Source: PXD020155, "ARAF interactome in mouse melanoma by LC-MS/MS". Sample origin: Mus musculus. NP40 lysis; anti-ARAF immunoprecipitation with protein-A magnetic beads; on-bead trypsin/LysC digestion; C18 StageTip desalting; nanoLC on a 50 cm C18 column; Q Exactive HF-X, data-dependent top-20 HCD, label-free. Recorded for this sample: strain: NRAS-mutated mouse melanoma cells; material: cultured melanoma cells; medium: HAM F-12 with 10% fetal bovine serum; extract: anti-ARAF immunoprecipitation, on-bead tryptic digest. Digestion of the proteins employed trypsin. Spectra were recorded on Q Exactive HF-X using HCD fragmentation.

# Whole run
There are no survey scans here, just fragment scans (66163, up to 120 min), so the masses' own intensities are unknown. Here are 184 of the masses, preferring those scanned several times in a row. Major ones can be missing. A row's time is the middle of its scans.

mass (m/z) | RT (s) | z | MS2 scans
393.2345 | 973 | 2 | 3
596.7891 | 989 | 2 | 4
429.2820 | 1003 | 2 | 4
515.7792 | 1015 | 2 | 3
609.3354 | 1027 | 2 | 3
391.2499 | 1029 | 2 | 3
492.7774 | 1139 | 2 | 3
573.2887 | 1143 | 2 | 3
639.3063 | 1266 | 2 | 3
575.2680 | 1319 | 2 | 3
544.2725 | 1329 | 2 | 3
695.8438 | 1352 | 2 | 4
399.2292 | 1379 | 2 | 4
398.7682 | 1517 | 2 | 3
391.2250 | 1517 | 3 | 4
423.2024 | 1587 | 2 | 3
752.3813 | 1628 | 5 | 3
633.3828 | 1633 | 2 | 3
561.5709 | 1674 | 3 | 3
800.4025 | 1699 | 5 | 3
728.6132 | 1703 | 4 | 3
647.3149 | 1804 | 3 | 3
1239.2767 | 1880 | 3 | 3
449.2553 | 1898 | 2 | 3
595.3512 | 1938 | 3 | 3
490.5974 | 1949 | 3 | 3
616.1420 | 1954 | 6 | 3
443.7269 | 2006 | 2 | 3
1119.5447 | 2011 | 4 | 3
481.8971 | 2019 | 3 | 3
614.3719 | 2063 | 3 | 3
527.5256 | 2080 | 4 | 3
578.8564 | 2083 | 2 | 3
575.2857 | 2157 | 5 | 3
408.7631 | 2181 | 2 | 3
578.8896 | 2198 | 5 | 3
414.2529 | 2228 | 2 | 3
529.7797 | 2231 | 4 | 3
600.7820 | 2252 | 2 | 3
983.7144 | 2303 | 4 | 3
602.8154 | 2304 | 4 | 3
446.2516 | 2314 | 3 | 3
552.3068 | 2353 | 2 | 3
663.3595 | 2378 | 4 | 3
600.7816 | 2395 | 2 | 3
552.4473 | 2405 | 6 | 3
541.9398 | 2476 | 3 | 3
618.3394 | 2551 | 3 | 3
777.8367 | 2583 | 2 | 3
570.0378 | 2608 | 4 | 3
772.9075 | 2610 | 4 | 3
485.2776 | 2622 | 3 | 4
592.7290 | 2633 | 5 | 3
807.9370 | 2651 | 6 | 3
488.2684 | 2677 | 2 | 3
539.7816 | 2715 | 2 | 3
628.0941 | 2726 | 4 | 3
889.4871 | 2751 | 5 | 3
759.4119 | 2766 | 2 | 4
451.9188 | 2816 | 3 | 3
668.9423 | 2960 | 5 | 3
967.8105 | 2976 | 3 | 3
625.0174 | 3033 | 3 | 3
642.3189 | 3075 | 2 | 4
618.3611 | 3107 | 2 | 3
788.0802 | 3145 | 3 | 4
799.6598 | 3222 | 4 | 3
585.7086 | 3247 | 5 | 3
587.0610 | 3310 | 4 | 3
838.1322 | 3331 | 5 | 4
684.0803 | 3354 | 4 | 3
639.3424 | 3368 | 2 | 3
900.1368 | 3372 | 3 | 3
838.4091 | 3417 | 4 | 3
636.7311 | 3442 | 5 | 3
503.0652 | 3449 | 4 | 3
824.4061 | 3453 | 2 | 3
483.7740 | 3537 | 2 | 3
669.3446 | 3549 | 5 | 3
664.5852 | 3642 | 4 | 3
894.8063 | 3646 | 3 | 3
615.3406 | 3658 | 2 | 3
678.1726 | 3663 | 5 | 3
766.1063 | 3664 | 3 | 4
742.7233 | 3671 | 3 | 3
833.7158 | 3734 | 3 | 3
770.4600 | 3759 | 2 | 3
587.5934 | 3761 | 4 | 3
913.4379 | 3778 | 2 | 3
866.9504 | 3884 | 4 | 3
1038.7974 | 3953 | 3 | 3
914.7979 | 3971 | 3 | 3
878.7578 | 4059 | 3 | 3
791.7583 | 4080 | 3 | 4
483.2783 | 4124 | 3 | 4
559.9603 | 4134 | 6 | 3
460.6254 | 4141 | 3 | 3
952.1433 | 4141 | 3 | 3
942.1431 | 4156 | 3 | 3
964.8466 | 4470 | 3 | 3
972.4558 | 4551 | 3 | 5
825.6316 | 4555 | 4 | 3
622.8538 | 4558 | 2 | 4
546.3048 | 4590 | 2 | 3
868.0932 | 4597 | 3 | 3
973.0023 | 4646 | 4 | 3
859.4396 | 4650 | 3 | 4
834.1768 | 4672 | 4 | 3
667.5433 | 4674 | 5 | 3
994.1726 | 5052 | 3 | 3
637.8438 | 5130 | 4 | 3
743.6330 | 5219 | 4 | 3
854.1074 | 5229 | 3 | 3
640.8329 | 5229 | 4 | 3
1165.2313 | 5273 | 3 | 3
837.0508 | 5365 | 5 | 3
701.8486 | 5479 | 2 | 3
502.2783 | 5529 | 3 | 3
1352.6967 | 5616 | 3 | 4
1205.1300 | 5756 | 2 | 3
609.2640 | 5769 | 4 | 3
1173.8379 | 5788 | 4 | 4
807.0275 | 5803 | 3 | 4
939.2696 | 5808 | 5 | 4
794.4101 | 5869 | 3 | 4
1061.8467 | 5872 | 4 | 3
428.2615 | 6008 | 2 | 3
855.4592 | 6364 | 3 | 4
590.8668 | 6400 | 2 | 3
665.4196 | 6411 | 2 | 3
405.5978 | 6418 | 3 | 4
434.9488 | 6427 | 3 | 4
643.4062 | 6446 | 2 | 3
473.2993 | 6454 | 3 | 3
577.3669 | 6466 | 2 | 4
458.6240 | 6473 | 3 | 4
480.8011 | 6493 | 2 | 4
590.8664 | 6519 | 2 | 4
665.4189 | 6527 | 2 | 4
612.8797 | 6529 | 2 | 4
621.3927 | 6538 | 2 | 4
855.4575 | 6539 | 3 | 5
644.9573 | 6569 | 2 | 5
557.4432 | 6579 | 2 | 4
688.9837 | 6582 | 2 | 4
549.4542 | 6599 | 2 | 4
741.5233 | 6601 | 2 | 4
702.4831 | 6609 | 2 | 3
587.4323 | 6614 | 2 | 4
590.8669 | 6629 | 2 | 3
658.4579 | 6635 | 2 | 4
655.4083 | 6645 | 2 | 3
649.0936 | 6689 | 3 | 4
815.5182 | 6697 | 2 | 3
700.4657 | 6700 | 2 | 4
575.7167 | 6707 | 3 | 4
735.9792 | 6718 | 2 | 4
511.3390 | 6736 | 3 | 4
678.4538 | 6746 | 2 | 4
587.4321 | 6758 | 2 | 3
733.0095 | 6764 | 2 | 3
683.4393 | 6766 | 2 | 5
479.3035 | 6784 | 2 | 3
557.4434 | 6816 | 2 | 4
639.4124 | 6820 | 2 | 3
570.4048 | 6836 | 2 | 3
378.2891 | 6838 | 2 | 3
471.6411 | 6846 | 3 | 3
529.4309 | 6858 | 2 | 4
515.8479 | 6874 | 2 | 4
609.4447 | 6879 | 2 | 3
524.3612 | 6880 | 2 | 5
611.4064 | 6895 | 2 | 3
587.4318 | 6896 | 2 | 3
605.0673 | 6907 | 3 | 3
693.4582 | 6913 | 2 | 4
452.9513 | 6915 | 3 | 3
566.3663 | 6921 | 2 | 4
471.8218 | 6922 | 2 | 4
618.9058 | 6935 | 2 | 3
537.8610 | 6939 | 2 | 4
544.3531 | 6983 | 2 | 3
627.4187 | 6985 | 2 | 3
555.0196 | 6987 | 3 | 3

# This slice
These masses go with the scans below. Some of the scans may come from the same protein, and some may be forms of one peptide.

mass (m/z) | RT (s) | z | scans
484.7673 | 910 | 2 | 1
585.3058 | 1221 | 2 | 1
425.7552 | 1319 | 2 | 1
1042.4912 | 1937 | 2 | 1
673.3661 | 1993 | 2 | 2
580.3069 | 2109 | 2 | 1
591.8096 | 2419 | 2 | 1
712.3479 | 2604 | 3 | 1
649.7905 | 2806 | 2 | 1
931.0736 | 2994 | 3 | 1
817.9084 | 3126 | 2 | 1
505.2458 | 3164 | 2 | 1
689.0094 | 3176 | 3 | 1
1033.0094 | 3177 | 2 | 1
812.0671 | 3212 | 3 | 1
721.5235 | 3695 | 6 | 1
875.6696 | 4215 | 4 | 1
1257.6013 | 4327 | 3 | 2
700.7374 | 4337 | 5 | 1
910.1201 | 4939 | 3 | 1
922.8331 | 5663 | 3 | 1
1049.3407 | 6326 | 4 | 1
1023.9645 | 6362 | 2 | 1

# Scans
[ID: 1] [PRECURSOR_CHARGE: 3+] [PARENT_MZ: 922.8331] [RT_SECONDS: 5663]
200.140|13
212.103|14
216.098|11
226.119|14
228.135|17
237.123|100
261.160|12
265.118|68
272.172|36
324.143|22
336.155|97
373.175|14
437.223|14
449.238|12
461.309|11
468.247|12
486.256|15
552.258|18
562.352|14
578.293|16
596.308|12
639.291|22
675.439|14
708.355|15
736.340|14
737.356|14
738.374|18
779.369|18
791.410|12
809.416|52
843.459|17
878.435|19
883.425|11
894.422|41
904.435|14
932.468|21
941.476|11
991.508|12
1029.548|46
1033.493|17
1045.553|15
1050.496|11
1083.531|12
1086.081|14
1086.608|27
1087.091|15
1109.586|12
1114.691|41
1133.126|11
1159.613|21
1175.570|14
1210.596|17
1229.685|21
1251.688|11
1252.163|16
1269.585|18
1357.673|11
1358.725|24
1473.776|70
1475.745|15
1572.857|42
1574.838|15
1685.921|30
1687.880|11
Best hit: TYALFIGDTVLVDEDGPATILTSVKK
Match confidence: very likely
Other candidates: nothing close
From: FACT complex subunit SPT16 (Supt16h, Q920B9)
Marked peaks: [(226.12, "int(GPA)"), (237.12, "a2"), (261.16, "int(LF)"), (265.12, "b2"), (336.16, "b3"), (449.24, "b4"), (461.31, "y4"), (562.35, "y5"), (578.29, "b5-H2O"), (596.31, "b5"), (675.44, "y6"), (843.46, "y16++"), (1029.55, "y20++"), (1086.08, "y21++"), (1114.69, "y11"), (1159.61, "y22++"), (1251.69, "y24++"), (1473.78, "y14"), (1572.86, "y15"), (1685.92, "y16")]

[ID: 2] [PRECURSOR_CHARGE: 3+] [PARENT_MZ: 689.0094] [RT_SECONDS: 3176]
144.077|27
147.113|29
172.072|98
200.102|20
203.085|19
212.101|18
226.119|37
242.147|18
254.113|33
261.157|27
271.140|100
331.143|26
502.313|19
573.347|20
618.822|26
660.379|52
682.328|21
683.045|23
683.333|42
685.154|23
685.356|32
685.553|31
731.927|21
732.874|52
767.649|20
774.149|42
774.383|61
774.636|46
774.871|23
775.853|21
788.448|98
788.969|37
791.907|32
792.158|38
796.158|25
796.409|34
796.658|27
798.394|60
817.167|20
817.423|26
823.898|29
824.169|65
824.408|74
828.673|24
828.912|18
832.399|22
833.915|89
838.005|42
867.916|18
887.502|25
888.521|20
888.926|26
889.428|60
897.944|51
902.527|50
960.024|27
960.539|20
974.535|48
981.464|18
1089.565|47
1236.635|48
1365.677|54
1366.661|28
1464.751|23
Best hit: NGVQAMVEFDSVQSAQRAK
Match confidence: near certain
Other candidates: nothing close
From: Heterogeneous nuclear ribonucleoprotein L (Hnrnpl, Q8R081)
Marked peaks: [(144.08, "a2"), (147.11, "y1"), (172.07, "b2"), (200.10, "int(QA)"), (203.09, "int(AM)"), (254.11, "b3-NH3"), (271.14, "b3"), (331.14, "int(QAM)"), (502.31, "y4"), (573.35, "y5"), (618.82, "y11++"), (660.38, "y6"), (682.33, "b7-H2O"), (732.87, "y13++"), (798.39, "y14++"), (833.92, "y15++"), (887.50, "y8"), (889.43, "y16-NH3++"), (897.94, "y16++"), (974.54, "y9"), (1089.57, "y10"), (1236.64, "y11"), (1365.68, "y12"), (1464.75, "y13")]

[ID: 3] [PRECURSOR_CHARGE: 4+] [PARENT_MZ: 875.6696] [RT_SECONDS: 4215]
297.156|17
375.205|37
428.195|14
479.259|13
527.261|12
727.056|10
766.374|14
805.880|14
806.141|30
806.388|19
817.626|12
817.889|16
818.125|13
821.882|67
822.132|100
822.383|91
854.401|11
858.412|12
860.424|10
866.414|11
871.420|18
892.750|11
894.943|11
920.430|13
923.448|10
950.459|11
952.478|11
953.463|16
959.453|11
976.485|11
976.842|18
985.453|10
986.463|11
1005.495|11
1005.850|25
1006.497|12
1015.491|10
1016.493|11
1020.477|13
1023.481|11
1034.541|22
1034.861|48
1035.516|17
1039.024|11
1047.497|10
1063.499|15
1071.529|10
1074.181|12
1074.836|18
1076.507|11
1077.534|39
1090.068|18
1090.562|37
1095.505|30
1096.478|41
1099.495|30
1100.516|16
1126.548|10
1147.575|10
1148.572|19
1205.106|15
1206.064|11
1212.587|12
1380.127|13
Best hit: SKPGAAMVEM(ox)ADGYAVDRAITHLNNNFMFGQK
Match confidence: toss-up
Other candidates: SKPGAAM(ox)VEMADGYAVDRAITHLNNNFMFGQK [long shot]
From: Heterogeneous nuclear ribonucleoprotein L (Hnrnpl, Q8R081)
Marked peaks (first sequence): [(479.26, "y4"), (821.88, "y30++++"), (822.13, "y30++++ iso1"), (822.38, "y30++++ iso2"), (854.40, "b9-NH3"), (871.42, "b9"), (953.46, "y16++"), (985.45, "y8"), (986.46, "y8 iso1"), (1016.49, "b20-H2O++"), (1020.48, "y27+++"), (1095.51, "y30+++"), (1099.50, "y9"), (1148.57, "y20++"), (1206.06, "y21++"), (1212.59, "y10")]

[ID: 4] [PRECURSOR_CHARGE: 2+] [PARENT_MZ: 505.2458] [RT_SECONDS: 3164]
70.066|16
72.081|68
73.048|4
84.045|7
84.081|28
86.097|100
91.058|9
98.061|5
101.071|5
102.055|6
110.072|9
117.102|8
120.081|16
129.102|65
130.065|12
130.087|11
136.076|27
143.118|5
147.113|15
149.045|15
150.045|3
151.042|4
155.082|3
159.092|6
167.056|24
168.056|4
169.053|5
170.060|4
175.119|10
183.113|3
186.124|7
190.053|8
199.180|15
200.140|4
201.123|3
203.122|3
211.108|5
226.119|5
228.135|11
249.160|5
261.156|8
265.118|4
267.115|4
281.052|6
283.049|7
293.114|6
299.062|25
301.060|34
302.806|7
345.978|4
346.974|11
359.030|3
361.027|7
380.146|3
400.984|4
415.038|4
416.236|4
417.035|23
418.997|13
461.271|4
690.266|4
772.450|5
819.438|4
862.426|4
Best hit: not identified

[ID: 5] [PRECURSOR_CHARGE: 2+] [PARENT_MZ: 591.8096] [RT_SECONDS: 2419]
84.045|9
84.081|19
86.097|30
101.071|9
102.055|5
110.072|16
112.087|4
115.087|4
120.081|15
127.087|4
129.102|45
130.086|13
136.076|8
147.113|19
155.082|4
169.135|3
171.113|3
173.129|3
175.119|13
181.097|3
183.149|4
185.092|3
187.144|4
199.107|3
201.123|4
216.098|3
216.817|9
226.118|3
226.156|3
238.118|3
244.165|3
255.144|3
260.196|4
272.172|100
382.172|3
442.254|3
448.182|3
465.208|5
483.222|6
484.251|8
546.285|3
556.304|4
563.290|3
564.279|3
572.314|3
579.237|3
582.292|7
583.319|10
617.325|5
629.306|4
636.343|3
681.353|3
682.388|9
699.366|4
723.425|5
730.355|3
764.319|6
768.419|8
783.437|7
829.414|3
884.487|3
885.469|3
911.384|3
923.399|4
Best hit: SGGPTTVVPDPR
Match confidence: near certain
Other candidates: nothing close
From: Dedicator of cytokinesis protein 8 (Dock8, Q8C147)
Marked peaks: [(112.09, "Imm-R-NH3"), (175.12, "y1"), (255.14, "y2-NH3"), (272.17, "y2"), (382.17, "b5-H2O"), (483.22, "b6-H2O"), (484.25, "y4"), (582.29, "b7-H2O"), (583.32, "y5"), (681.35, "b8-H2O"), (682.39, "y6"), (699.37, "b8"), (783.44, "y7"), (884.49, "y8")]

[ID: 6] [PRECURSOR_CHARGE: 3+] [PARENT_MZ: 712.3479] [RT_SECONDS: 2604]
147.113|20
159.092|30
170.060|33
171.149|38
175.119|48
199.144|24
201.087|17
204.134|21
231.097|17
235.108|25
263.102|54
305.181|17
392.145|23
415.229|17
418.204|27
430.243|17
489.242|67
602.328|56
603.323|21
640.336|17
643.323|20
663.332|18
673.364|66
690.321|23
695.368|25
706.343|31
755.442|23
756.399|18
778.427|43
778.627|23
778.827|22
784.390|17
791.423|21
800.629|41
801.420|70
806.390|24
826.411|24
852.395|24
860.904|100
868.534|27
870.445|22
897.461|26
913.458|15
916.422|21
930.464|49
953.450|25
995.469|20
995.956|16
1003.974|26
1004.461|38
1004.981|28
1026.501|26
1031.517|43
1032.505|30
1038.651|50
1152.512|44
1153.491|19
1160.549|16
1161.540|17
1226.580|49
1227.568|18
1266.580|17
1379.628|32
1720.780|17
Best hit: none found
Part of the spectrum fits: FDETEQALANER (2+, m/z 711.83): y1 175.12, b2 263.10, b3 392.15, y3 418.20, y4 489.24, y5 602.33, y6 673.36, y7 801.42, y8 930.46, y9 1031.52, y10 1160.55

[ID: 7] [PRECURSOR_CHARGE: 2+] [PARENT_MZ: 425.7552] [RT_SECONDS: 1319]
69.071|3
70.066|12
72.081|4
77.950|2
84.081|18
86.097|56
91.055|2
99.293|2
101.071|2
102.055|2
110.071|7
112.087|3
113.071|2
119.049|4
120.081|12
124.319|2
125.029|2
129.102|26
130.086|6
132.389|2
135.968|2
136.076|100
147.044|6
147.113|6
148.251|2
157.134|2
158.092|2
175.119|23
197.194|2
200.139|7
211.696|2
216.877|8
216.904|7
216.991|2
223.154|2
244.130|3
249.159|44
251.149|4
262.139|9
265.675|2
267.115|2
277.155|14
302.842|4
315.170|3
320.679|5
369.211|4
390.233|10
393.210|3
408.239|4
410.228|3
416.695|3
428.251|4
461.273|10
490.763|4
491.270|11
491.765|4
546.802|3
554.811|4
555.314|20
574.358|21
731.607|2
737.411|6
Best hit: IYLAKDK
Match confidence: near certain
Other candidates: nothing close
From: Eukaryotic translation initiation factor 3 subunit G (Eif3g, Q9Z1D1)
Marked peaks: [(84.08, "Imm-K-NH3"), (86.10, "Imm-L/I"), (129.10, "y1-H2O"), (130.09, "y1-NH3"), (136.08, "Imm-Y"), (147.11, "y1"), (200.14, "int(AK)"), (244.13, "y2-H2O"), (249.16, "a2"), (262.14, "y2"), (277.16, "b2"), (369.21, "y6++"), (390.23, "b3"), (428.25, "int(LAKD)"), (461.27, "b4"), (574.36, "y5"), (737.41, "y6")]

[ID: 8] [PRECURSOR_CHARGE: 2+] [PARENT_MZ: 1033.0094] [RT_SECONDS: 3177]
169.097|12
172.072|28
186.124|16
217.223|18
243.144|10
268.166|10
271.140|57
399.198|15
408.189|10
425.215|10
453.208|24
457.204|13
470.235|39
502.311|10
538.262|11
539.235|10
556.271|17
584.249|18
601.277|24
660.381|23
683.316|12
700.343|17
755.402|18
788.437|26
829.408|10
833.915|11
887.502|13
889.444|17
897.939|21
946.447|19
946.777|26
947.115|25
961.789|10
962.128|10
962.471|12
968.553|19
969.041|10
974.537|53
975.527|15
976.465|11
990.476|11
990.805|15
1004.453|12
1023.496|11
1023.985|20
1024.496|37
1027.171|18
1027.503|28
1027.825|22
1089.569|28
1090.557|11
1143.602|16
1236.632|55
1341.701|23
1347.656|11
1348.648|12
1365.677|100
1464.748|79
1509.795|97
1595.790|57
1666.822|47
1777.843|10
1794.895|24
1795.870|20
Same neutral mass as scan 2, in a different charge state and at about the same time. Shared peaks include scan 2's y8, y9, y10, y11, y12, y13, y15++ and y16++.
Best hit: NGVQAMVEFDSVQSAQRAK
Match confidence: near certain
Other candidates: nothing close
From: Heterogeneous nuclear ribonucleoprotein L (Hnrnpl, Q8R081)
Marked peaks: [(172.07, "b2"), (243.14, "a3"), (271.14, "b3"), (399.20, "b4"), (453.21, "b5-NH3"), (470.24, "b5"), (502.31, "y4"), (584.25, "b6-NH3"), (601.28, "b6"), (660.38, "y6"), (683.32, "b7-NH3"), (700.34, "b7"), (788.44, "y7"), (833.92, "y15++"), (887.50, "y8"), (897.94, "y16++"), (974.54, "y9"), (976.47, "b9"), (1024.50, "p-NH3++"), (1089.57, "y10"), (1236.63, "y11"), (1347.66, "y12-H2O"), (1348.65, "y12-NH3"), (1365.68, "y12"), (1464.75, "y13"), (1595.79, "y14"), (1666.82, "y15"), (1777.84, "y16-NH3"), (1794.90, "y16")]

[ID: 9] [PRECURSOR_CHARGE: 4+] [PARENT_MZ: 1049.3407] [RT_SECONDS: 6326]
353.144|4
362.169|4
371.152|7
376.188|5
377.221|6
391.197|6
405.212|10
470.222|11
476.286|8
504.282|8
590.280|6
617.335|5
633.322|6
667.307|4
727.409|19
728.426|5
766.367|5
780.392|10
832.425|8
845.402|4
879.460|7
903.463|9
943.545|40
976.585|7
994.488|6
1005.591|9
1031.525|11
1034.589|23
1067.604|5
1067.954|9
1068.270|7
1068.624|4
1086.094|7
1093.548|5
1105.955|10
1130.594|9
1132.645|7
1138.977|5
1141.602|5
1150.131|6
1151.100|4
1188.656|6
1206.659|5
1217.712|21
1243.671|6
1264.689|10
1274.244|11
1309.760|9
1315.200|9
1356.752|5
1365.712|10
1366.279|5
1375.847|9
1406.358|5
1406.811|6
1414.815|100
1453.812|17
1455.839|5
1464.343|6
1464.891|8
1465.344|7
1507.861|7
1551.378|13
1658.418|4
Best hit: GIAYVEFVDVSSVPLAIGLTGQRVLGVPIIVQASQAEKNR
Match confidence: near certain
Other candidates: nothing close
From: RNA-binding protein 39 (Rbm39, Q8VH51)
Marked peaks: [(362.17, "int(FVD)"), (376.19, "int(VEF)"), (405.21, "b4"), (476.29, "a5"), (504.28, "b5"), (617.34, "y5"), (633.32, "b6"), (727.41, "y13++"), (780.39, "b7"), (832.43, "y7"), (879.46, "b8"), (903.46, "y8"), (943.55, "y27+++"), (976.59, "y28+++"), (994.49, "b9"), (1005.59, "y29+++"), (1031.53, "y9"), (1034.59, "y30+++"), (1067.60, "y31+++"), (1093.55, "b10"), (1105.96, "y32+++"), (1130.59, "y10"), (1132.65, "y21++"), (1138.98, "y33+++"), (1217.71, "y23++"), (1243.67, "y11"), (1274.24, "y24++"), (1309.76, "y25++"), (1356.75, "y12"), (1366.28, "y26++"), (1414.82, "y27++"), (1453.81, "y13"), (1455.84, "y28-NH3++"), (1464.34, "y28++"), (1507.86, "y29++"), (1551.38, "y30++"), (1658.42, "y32++")]

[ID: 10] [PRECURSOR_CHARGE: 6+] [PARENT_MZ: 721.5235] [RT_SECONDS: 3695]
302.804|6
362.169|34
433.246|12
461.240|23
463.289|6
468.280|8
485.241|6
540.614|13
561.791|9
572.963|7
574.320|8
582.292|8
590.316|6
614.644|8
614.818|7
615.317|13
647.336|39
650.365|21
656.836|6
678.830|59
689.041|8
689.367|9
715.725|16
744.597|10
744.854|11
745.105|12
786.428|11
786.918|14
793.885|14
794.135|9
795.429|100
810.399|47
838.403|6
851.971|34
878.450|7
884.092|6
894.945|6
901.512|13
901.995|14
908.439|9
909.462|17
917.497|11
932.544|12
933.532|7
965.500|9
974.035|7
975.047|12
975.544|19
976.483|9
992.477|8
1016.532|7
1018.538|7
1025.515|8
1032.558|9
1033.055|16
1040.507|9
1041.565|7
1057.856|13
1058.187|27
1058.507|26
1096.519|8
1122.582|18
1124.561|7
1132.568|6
Best hit: RGPSRYGPQYGHPPPPPPPPDYGPHADSPVLMVYGLDQSK
Match confidence: very likely
Other candidates: nothing close
From: Heterogeneous nuclear ribonucleoprotein L (Hnrnpl, Q8R081)
Marked peaks: [(433.25, "int(VYGL)"), (485.24, "b13+++"), (582.29, "b16+++"), (590.32, "y5"), (614.64, "b17+++"), (647.34, "y6"), (678.83, "b12++"), (810.40, "y7"), (909.46, "y8"), (992.48, "b28+++"), (1040.51, "y9"), (1096.52, "y20++"), (1124.56, "b21++")]

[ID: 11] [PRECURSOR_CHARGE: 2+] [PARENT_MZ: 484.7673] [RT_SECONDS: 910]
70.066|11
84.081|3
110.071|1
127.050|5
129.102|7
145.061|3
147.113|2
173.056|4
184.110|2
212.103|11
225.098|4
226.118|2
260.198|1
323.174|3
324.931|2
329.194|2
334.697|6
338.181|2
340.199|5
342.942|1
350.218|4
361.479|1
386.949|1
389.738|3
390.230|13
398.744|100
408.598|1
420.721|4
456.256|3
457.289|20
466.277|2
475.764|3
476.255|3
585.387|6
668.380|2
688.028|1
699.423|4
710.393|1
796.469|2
Best hit: GDPNKPRGK
Match confidence: near certain
Other candidates: nothing close
From: High mobility group protein B2 (Hmgb2, P30681)
Marked peaks: [(70.07, "Imm-P"), (84.08, "Imm-K-NH3"), (129.10, "y1-H2O"), (145.06, "a2"), (147.11, "y1"), (173.06, "b2"), (184.11, "int(PN-CO)"), (212.10, "int(PN)"), (340.20, "int(PNK)"), (350.22, "y6++"), (390.23, "y7-NH3++"), (398.74, "y7++"), (456.26, "y8++"), (457.29, "y4"), (475.76, "p-H2O++"), (476.26, "p-NH3++"), (585.39, "y5"), (699.42, "y6")]

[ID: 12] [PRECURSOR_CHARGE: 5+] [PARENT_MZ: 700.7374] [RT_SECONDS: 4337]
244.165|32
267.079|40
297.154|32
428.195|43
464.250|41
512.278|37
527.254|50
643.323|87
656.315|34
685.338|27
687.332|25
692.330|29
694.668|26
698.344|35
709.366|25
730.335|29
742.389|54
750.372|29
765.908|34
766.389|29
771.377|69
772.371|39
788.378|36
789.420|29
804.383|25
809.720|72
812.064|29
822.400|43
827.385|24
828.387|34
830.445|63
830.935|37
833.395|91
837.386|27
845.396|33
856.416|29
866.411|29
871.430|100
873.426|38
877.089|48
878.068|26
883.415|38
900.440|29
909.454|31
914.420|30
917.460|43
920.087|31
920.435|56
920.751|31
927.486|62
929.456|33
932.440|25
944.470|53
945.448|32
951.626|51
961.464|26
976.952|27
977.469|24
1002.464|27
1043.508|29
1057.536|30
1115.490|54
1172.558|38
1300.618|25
Best hit: SKPGAAMVEMADGYAVDRAITHLNNNFM(ox)FGQK
Match confidence: very likely
Other candidates: nothing close
From: Heterogeneous nuclear ribonucleoprotein L (Hnrnpl, Q8R081)
Marked peaks: [(297.15, "int(PGAA)"), (428.20, "int(PGAAM)"), (512.28, "b6"), (527.25, "y13+++"), (643.32, "b7"), (709.37, "y6-CH4SO"), (742.39, "b8"), (771.38, "y20+++"), (809.72, "y21+++"), (833.40, "y22+++"), (871.43, "b9"), (877.09, "y23+++"), (920.09, "y24+++"), (961.46, "y16++"), (1002.46, "b10"), (1115.49, "y9")]

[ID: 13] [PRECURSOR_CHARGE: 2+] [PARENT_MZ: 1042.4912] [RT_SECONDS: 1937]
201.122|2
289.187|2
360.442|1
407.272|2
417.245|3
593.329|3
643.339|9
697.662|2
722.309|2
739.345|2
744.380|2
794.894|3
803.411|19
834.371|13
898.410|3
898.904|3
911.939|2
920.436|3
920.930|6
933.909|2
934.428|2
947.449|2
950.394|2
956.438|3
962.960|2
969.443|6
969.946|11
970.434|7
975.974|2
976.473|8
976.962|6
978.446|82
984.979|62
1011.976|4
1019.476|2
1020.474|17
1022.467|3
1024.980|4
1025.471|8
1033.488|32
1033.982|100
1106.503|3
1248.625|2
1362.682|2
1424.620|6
Best hit: DFSESRNNRFSTPEQAAK
Match confidence: near certain
Other candidates: nothing close
From: Heterogeneous nuclear ribonucleoprotein L (Hnrnpl, Q8R081)
Marked peaks: [(201.12, "y2-NH3"), (289.19, "y3"), (417.25, "y4"), (643.34, "y6"), (722.31, "b6"), (744.38, "y7"), (794.89, "y14-NH3++"), (803.41, "y14++"), (834.37, "b14++"), (898.41, "b15++"), (898.90, "b15++ iso1"), (933.91, "b16++"), (950.39, "b8"), (969.44, "b17++"), (969.95, "b17++ iso1"), (975.97, "y17-H2O++"), (976.47, "y17-NH3++"), (984.98, "y17++"), (1033.49, "p-H2O++"), (1033.98, "p-NH3++"), (1106.50, "b9"), (1248.63, "y11"), (1362.68, "y12"), (1424.62, "b12-NH3")]

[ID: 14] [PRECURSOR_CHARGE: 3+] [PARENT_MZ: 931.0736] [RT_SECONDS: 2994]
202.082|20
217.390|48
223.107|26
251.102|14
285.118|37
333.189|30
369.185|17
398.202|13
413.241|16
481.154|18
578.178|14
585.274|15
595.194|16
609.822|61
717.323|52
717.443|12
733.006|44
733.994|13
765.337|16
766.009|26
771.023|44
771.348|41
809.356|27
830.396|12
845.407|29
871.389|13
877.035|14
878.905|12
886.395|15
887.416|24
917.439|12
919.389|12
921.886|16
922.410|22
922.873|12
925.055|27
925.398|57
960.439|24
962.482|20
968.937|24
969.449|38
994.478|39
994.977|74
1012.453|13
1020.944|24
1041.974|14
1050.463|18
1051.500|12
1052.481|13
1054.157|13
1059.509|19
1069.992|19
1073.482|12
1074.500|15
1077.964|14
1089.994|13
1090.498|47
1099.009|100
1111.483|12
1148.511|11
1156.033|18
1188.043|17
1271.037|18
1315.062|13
Best hit: YSDDNPYYNYYDTYERPRPGSR
Match confidence: very likely
Other candidates: nothing close
From: Protein-lysine 6-oxidase (Lox, P28301)
Marked peaks: [(223.11, "a2"), (251.10, "b2"), (413.24, "y7++"), (481.15, "b4"), (578.18, "b5-NH3"), (595.19, "b5"), (609.82, "y10++"), (809.36, "y19+++"), (830.40, "y13++"), (878.91, "y14-NH3++"), (887.42, "y14++"), (925.06, "p-H2O+++"), (925.40, "p-NH3+++"), (960.44, "y15-NH3++"), (968.94, "y15++"), (1041.97, "y16-NH3++"), (1050.46, "y16++"), (1089.99, "y17-H2O++"), (1090.50, "y17-NH3++"), (1099.01, "y17++"), (1156.03, "y18++"), (1271.04, "y20++")]

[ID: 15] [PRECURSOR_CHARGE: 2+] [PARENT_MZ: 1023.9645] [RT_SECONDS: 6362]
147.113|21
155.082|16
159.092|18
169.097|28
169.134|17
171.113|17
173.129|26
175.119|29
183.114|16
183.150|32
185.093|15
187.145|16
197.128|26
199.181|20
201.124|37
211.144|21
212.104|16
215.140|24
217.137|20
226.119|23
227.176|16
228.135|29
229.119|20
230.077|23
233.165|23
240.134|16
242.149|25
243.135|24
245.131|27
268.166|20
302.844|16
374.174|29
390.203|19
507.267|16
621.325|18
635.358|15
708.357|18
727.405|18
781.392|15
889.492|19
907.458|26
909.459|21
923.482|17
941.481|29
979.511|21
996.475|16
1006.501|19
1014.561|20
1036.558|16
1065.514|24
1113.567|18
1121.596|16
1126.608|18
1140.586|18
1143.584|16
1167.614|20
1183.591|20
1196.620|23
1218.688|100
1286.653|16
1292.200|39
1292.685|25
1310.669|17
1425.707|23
Best hit: unknown

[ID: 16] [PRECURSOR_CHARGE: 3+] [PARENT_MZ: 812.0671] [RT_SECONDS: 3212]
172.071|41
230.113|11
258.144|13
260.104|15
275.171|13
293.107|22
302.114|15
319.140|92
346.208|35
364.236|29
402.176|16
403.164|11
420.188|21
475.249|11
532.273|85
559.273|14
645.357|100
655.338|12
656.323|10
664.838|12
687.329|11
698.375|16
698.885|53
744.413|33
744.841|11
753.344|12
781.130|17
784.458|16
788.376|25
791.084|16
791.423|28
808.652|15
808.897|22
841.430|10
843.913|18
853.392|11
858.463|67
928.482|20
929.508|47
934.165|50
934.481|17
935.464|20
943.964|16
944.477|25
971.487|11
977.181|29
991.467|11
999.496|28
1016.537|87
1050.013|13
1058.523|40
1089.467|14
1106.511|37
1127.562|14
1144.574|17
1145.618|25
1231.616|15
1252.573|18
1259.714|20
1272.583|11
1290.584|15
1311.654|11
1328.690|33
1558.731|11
Best hit: NGFTQSLKDDPSQSANVLGEAQK
Match confidence: likely
Other candidates: nothing close
Marked peaks: [(172.07, "b2"), (230.11, "int(TQ)"), (258.14, "y2-NH3"), (275.17, "y2"), (302.11, "b3-NH3"), (319.14, "b3"), (346.21, "y3"), (402.18, "b4-H2O"), (403.16, "b4-NH3"), (420.19, "b4"), (475.25, "y4"), (532.27, "y5"), (645.36, "y6"), (656.32, "y13-NH3++"), (664.84, "y13++"), (744.41, "y7"), (744.84, "b14-NH3++"), (753.34, "b14++"), (841.43, "y8-NH3"), (843.91, "y16++"), (858.46, "y8"), (929.51, "y9"), (935.46, "y18-NH3++"), (943.96, "y18++"), (991.47, "b9"), (999.50, "y10-NH3"), (1016.54, "y10"), (1050.01, "y20-NH3++"), (1058.52, "y20++"), (1089.47, "b10-NH3"), (1106.51, "b10"), (1127.56, "y11-NH3"), (1144.57, "y11"), (1231.62, "y12"), (1272.58, "b12-H2O"), (1290.58, "b12"), (1311.65, "y13-NH3"), (1328.69, "y13"), (1558.73, "y15")]

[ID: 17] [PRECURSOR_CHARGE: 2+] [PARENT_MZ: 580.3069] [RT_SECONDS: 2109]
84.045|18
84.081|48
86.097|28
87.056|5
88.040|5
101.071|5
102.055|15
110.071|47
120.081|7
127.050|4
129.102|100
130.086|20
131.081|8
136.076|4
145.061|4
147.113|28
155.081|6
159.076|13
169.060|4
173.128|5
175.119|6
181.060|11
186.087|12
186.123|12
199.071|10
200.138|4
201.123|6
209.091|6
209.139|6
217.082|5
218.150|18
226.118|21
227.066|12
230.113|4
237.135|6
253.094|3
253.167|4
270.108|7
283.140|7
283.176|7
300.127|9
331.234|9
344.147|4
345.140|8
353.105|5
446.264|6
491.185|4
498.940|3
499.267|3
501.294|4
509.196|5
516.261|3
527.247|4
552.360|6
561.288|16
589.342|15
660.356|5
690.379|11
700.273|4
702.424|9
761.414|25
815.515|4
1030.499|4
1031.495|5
Best hit: ANNVASDTLVR
Match confidence: very likely
Other candidates: nothing close
From: Nibrin (Nbn, Q9R207)
Marked peaks: [(86.10, "Imm-L/I"), (87.06, "Imm-N"), (88.04, "Imm-D"), (169.06, "b2-NH3"), (175.12, "y1"), (186.09, "b2"), (300.13, "b3"), (690.38, "y6"), (761.41, "y7")]
Probable second peptide in the scan: SAADLISQARK (2+, m/z 580.33): y1 147.11, b2 159.08, b3 230.11, b4 345.14, y5 589.34, y6 702.42

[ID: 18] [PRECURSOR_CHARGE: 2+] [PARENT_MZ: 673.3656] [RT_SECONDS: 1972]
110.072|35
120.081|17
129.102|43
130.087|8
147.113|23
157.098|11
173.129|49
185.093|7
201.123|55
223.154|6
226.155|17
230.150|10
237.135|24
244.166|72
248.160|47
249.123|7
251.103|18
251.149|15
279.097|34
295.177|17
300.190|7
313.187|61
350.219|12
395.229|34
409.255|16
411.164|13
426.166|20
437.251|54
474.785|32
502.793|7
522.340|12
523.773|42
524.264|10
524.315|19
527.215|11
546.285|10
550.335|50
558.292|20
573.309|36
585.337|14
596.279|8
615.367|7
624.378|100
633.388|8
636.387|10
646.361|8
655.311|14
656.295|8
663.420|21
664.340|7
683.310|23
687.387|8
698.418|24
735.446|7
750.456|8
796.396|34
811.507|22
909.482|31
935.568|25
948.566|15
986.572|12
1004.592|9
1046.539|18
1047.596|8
Best hit: no confident match

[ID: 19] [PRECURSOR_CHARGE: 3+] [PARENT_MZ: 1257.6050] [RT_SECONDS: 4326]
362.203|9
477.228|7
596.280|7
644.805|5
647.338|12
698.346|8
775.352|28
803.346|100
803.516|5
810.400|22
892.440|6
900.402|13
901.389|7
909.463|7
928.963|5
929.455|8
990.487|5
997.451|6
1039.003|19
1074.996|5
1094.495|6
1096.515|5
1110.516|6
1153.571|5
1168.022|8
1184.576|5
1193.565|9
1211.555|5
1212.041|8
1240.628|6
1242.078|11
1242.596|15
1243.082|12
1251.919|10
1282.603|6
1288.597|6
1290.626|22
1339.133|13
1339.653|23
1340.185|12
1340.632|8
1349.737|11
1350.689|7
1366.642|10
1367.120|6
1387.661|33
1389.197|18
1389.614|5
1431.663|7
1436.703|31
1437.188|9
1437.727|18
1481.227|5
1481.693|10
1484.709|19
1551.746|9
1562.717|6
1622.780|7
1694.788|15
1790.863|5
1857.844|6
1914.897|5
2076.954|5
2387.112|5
Relative to scan 10, this peptide measures about 553.30 Da lighter. Recurring here: scan 10's y6, y7, y8 and y20++.
Best hit: YGPQYGHPPPPPPPPDYGPHADSPVLMVYGLDQSK
Match confidence: near certain
Other candidates: nothing close
From: Heterogeneous nuclear ribonucleoprotein L (Hnrnpl, Q8R081)
Marked peaks: [(362.20, "y3"), (477.23, "y4"), (596.28, "b11++"), (644.81, "b12++"), (647.34, "y6"), (775.35, "a7"), (803.35, "b7"), (810.40, "y7"), (892.44, "y8-NH3"), (900.40, "b8"), (909.46, "y8"), (928.96, "y17++"), (997.45, "b9"), (1039.00, "y19++"), (1075.00, "b20++"), (1094.50, "b10"), (1096.52, "y20++"), (1110.52, "b21++"), (1153.57, "y10"), (1168.02, "b22++"), (1184.58, "y22-H2O++"), (1193.57, "y22++"), (1211.56, "b23++"), (1242.08, "y23++"), (1251.92, "p-NH3+++"), (1288.60, "b12"), (1290.63, "y24++"), (1339.13, "y25++"), (1349.74, "y12"), (1387.66, "y26++"), (1431.66, "b27++"), (1481.23, "b28++"), (1484.71, "y28++"), (1551.75, "y14"), (1562.72, "b29++"), (1622.78, "y15"), (1694.79, "b16"), (1857.84, "b17"), (1914.90, "b18")]

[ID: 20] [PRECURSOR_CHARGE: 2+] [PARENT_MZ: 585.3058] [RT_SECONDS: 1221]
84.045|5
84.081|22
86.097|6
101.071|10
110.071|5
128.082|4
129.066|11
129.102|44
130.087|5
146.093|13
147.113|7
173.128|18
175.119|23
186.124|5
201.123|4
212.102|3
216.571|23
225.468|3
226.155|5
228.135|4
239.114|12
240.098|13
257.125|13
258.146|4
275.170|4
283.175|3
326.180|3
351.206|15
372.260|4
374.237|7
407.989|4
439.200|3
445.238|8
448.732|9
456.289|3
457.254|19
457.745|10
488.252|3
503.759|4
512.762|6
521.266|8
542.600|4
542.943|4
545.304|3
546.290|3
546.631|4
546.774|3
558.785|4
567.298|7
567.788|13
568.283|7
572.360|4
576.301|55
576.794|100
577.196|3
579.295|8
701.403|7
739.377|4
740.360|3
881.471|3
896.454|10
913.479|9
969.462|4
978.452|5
Best hit: QQPDEQLRR
Match confidence: very likely
Other candidates: nothing close
From: Heterogeneous nuclear ribonucleoprotein L (Hnrnpl, Q8R081)
Marked peaks: [(84.05, "Imm-E-H2O"), (86.10, "Imm-L/I"), (101.07, "a1"), (175.12, "y1"), (239.11, "b2-H2O"), (240.10, "b2-NH3"), (257.13, "b2"), (326.18, "a3"), (351.21, "y5++"), (448.73, "y7-NH3++"), (457.25, "y7++"), (512.76, "y8-NH3++"), (521.27, "y8++"), (572.36, "y4"), (576.30, "p-H2O++"), (576.79, "p-NH3++"), (701.40, "y5"), (739.38, "int(PDEQLR)"), (896.45, "y7-NH3"), (913.48, "y7"), (978.45, "b8-NH3")]

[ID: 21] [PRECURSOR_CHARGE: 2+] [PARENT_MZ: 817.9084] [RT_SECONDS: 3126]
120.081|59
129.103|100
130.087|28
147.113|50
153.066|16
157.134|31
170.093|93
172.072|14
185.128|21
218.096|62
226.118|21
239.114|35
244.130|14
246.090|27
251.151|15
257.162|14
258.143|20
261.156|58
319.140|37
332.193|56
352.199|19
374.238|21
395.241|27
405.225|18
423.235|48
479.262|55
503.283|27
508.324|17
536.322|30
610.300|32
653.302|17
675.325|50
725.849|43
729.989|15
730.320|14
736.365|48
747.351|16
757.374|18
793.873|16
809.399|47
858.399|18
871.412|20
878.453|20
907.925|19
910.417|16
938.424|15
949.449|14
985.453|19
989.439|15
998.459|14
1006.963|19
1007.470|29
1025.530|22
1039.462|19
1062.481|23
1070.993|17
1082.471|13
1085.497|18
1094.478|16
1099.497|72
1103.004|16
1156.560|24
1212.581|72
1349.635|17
Best hit: AITHLNNNFMFGQK
Match confidence: near certain
Other candidates: nothing close
From: Heterogeneous nuclear ribonucleoprotein L (Hnrnpl, Q8R081)
Marked peaks: [(120.08, "Imm-F"), (129.10, "y1-H2O"), (130.09, "y1-NH3"), (147.11, "y1"), (157.13, "a2"), (185.13, "b2"), (239.11, "int(TH)"), (251.15, "int(HL)"), (257.16, "y2-H2O"), (258.14, "y2-NH3"), (332.19, "y3"), (352.20, "int(ITH)"), (395.24, "a4"), (405.23, "b4-H2O"), (423.24, "b4"), (479.26, "y4"), (508.32, "a5"), (536.32, "b5"), (610.30, "y5"), (675.33, "y11++"), (725.85, "y12++"), (757.37, "y6"), (809.40, "p-NH3++"), (871.41, "y7"), (878.45, "b8"), (985.45, "y8"), (1025.53, "b9"), (1082.47, "y9-NH3"), (1099.50, "y9"), (1156.56, "b10"), (1212.58, "y10"), (1349.64, "y11")]
Probable second peptide in the scan: NMQDM(ox)VEDYRNKYEDEINK (3+, m/z 817.36): b2 246.09, y2 261.16, y3 374.24, y4 503.28, y6 747.35, y7 910.42

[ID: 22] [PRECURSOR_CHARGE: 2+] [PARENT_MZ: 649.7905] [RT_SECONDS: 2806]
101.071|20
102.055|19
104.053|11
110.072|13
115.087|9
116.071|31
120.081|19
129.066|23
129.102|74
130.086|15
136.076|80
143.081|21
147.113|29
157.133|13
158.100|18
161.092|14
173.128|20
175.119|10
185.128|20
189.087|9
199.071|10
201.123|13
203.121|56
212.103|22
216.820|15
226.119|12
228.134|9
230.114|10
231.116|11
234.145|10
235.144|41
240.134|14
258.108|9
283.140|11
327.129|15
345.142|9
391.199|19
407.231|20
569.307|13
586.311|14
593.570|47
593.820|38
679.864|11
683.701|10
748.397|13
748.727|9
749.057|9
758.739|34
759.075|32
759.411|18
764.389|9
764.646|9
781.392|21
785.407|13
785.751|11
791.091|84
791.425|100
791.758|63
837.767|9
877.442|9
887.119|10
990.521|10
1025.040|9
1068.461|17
Best hit: MVGDDPYNPYK
Match confidence: very likely
Other candidates: nothing close
From: Protein-lysine 6-oxidase (Lox, P28301)
Marked peaks: [(104.05, "Imm-M"), (129.10, "y1-H2O"), (130.09, "y1-NH3"), (136.08, "Imm-Y"), (147.11, "y1"), (203.12, "a2"), (231.12, "b2"), (391.20, "y6++"), (407.23, "y3"), (781.39, "y6"), (1068.46, "y9")]

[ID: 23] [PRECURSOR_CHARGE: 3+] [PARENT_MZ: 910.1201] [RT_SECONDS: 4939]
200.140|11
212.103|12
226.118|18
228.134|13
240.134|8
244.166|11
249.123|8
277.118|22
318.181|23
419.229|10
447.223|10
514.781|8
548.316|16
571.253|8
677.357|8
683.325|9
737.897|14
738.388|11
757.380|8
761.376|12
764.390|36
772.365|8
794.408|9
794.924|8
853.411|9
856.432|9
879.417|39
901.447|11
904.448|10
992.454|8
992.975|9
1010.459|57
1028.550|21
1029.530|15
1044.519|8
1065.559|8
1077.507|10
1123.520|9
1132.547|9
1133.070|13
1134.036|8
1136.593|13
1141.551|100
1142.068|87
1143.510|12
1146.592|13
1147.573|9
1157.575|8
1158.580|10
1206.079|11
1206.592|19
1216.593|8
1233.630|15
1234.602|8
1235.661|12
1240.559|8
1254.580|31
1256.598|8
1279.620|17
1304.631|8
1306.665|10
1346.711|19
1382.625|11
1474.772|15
Best hit: GIFEPFGRIESIQLMMDSETGRSK
Match confidence: near certain
Other candidates: nothing close
From: RNA-binding protein 39 (Rbm39, Q8VH51)
Marked peaks: [(249.12, "int(FE-CO)"), (277.12, "int(FE)"), (318.18, "b3"), (419.23, "a4"), (447.22, "b4"), (548.32, "y5"), (571.25, "y10++"), (677.36, "y6"), (737.90, "b13++"), (764.39, "y7"), (879.42, "y8"), (904.45, "p-NH3+++"), (992.45, "y9-H2O"), (1010.46, "y9"), (1132.55, "b20-H2O++"), (1141.55, "b20++"), (1146.59, "b10"), (1206.08, "y21++"), (1216.59, "b11-NH3"), (1233.63, "b11"), (1254.58, "y11"), (1279.62, "y22++"), (1346.71, "b12"), (1382.63, "y12"), (1474.77, "b13")]

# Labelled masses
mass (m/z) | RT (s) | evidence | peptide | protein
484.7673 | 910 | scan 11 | GDPNKPRGK | Hmgb2
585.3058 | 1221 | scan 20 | QQPDEQLRR | Hnrnpl
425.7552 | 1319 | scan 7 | IYLAKDK | Eif3g
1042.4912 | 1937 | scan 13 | DFSESRNNRFSTPEQAAK | Hnrnpl
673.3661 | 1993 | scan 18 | unknown | -
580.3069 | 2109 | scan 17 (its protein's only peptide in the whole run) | ANNVASDTLVR | Nbn (rests on one peptide)
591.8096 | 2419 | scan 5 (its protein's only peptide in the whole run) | SGGPTTVVPDPR | Dock8 (rests on one peptide)
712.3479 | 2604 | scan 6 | unknown | -
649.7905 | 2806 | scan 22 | MVGDDPYNPYK | Lox
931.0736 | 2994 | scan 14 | YSDDNPYYNYYDTYERPRPGSR | Lox
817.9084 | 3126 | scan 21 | AITHLNNNFMFGQK | Hnrnpl
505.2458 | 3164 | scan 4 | unknown | -
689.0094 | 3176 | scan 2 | NGVQAMVEFDSVQSAQRAK | Hnrnpl
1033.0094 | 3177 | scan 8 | NGVQAMVEFDSVQSAQRAK | Hnrnpl
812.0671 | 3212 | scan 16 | NGFTQSLKDDPSQSANVLGEAQK (uncertain) | -
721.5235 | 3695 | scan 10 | RGPSRYGPQYGHPPPPPPPPDYGPHADSPVLMVYGLDQSK | Hnrnpl
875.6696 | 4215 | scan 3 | SKPGAAMVEM(ox)ADGYAVDRAITHLNNNFMFGQK (site uncertain) | Hnrnpl
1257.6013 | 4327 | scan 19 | YGPQYGHPPPPPPPPDYGPHADSPVLMVYGLDQSK | Hnrnpl
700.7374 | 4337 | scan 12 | SKPGAAMVEMADGYAVDRAITHLNNNFM(ox)FGQK | Hnrnpl
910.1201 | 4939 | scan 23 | GIFEPFGRIESIQLMMDSETGRSK | Rbm39
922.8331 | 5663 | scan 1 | TYALFIGDTVLVDEDGPATILTSVKK | Supt16h
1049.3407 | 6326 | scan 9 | GIAYVEFVDVSSVPLAIGLTGQRVLGVPIIVQASQAEKNR | Rbm39
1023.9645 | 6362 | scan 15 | unknown | -

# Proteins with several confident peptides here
- Scans 2, 3, 8, 10, 12, 13, 19, 20 and 21: 7 peptides of Heterogeneous nuclear ribonucleoprotein L (Hnrnpl, Q8R081). These scans cover residues 20-28, 227-245, 351-390, 414-445 and 473-490 of its 586 residues.
- Scans 9 and 23: 2 peptides of RNA-binding protein 39 (Rbm39, Q8VH51). These scans cover residues 195-234 and 268-291 of its 530 residues.
- Scans 14 and 22: 2 peptides of Protein-lysine 6-oxidase (Lox, P28301). These scans cover residues 160-192 of its 411 residues.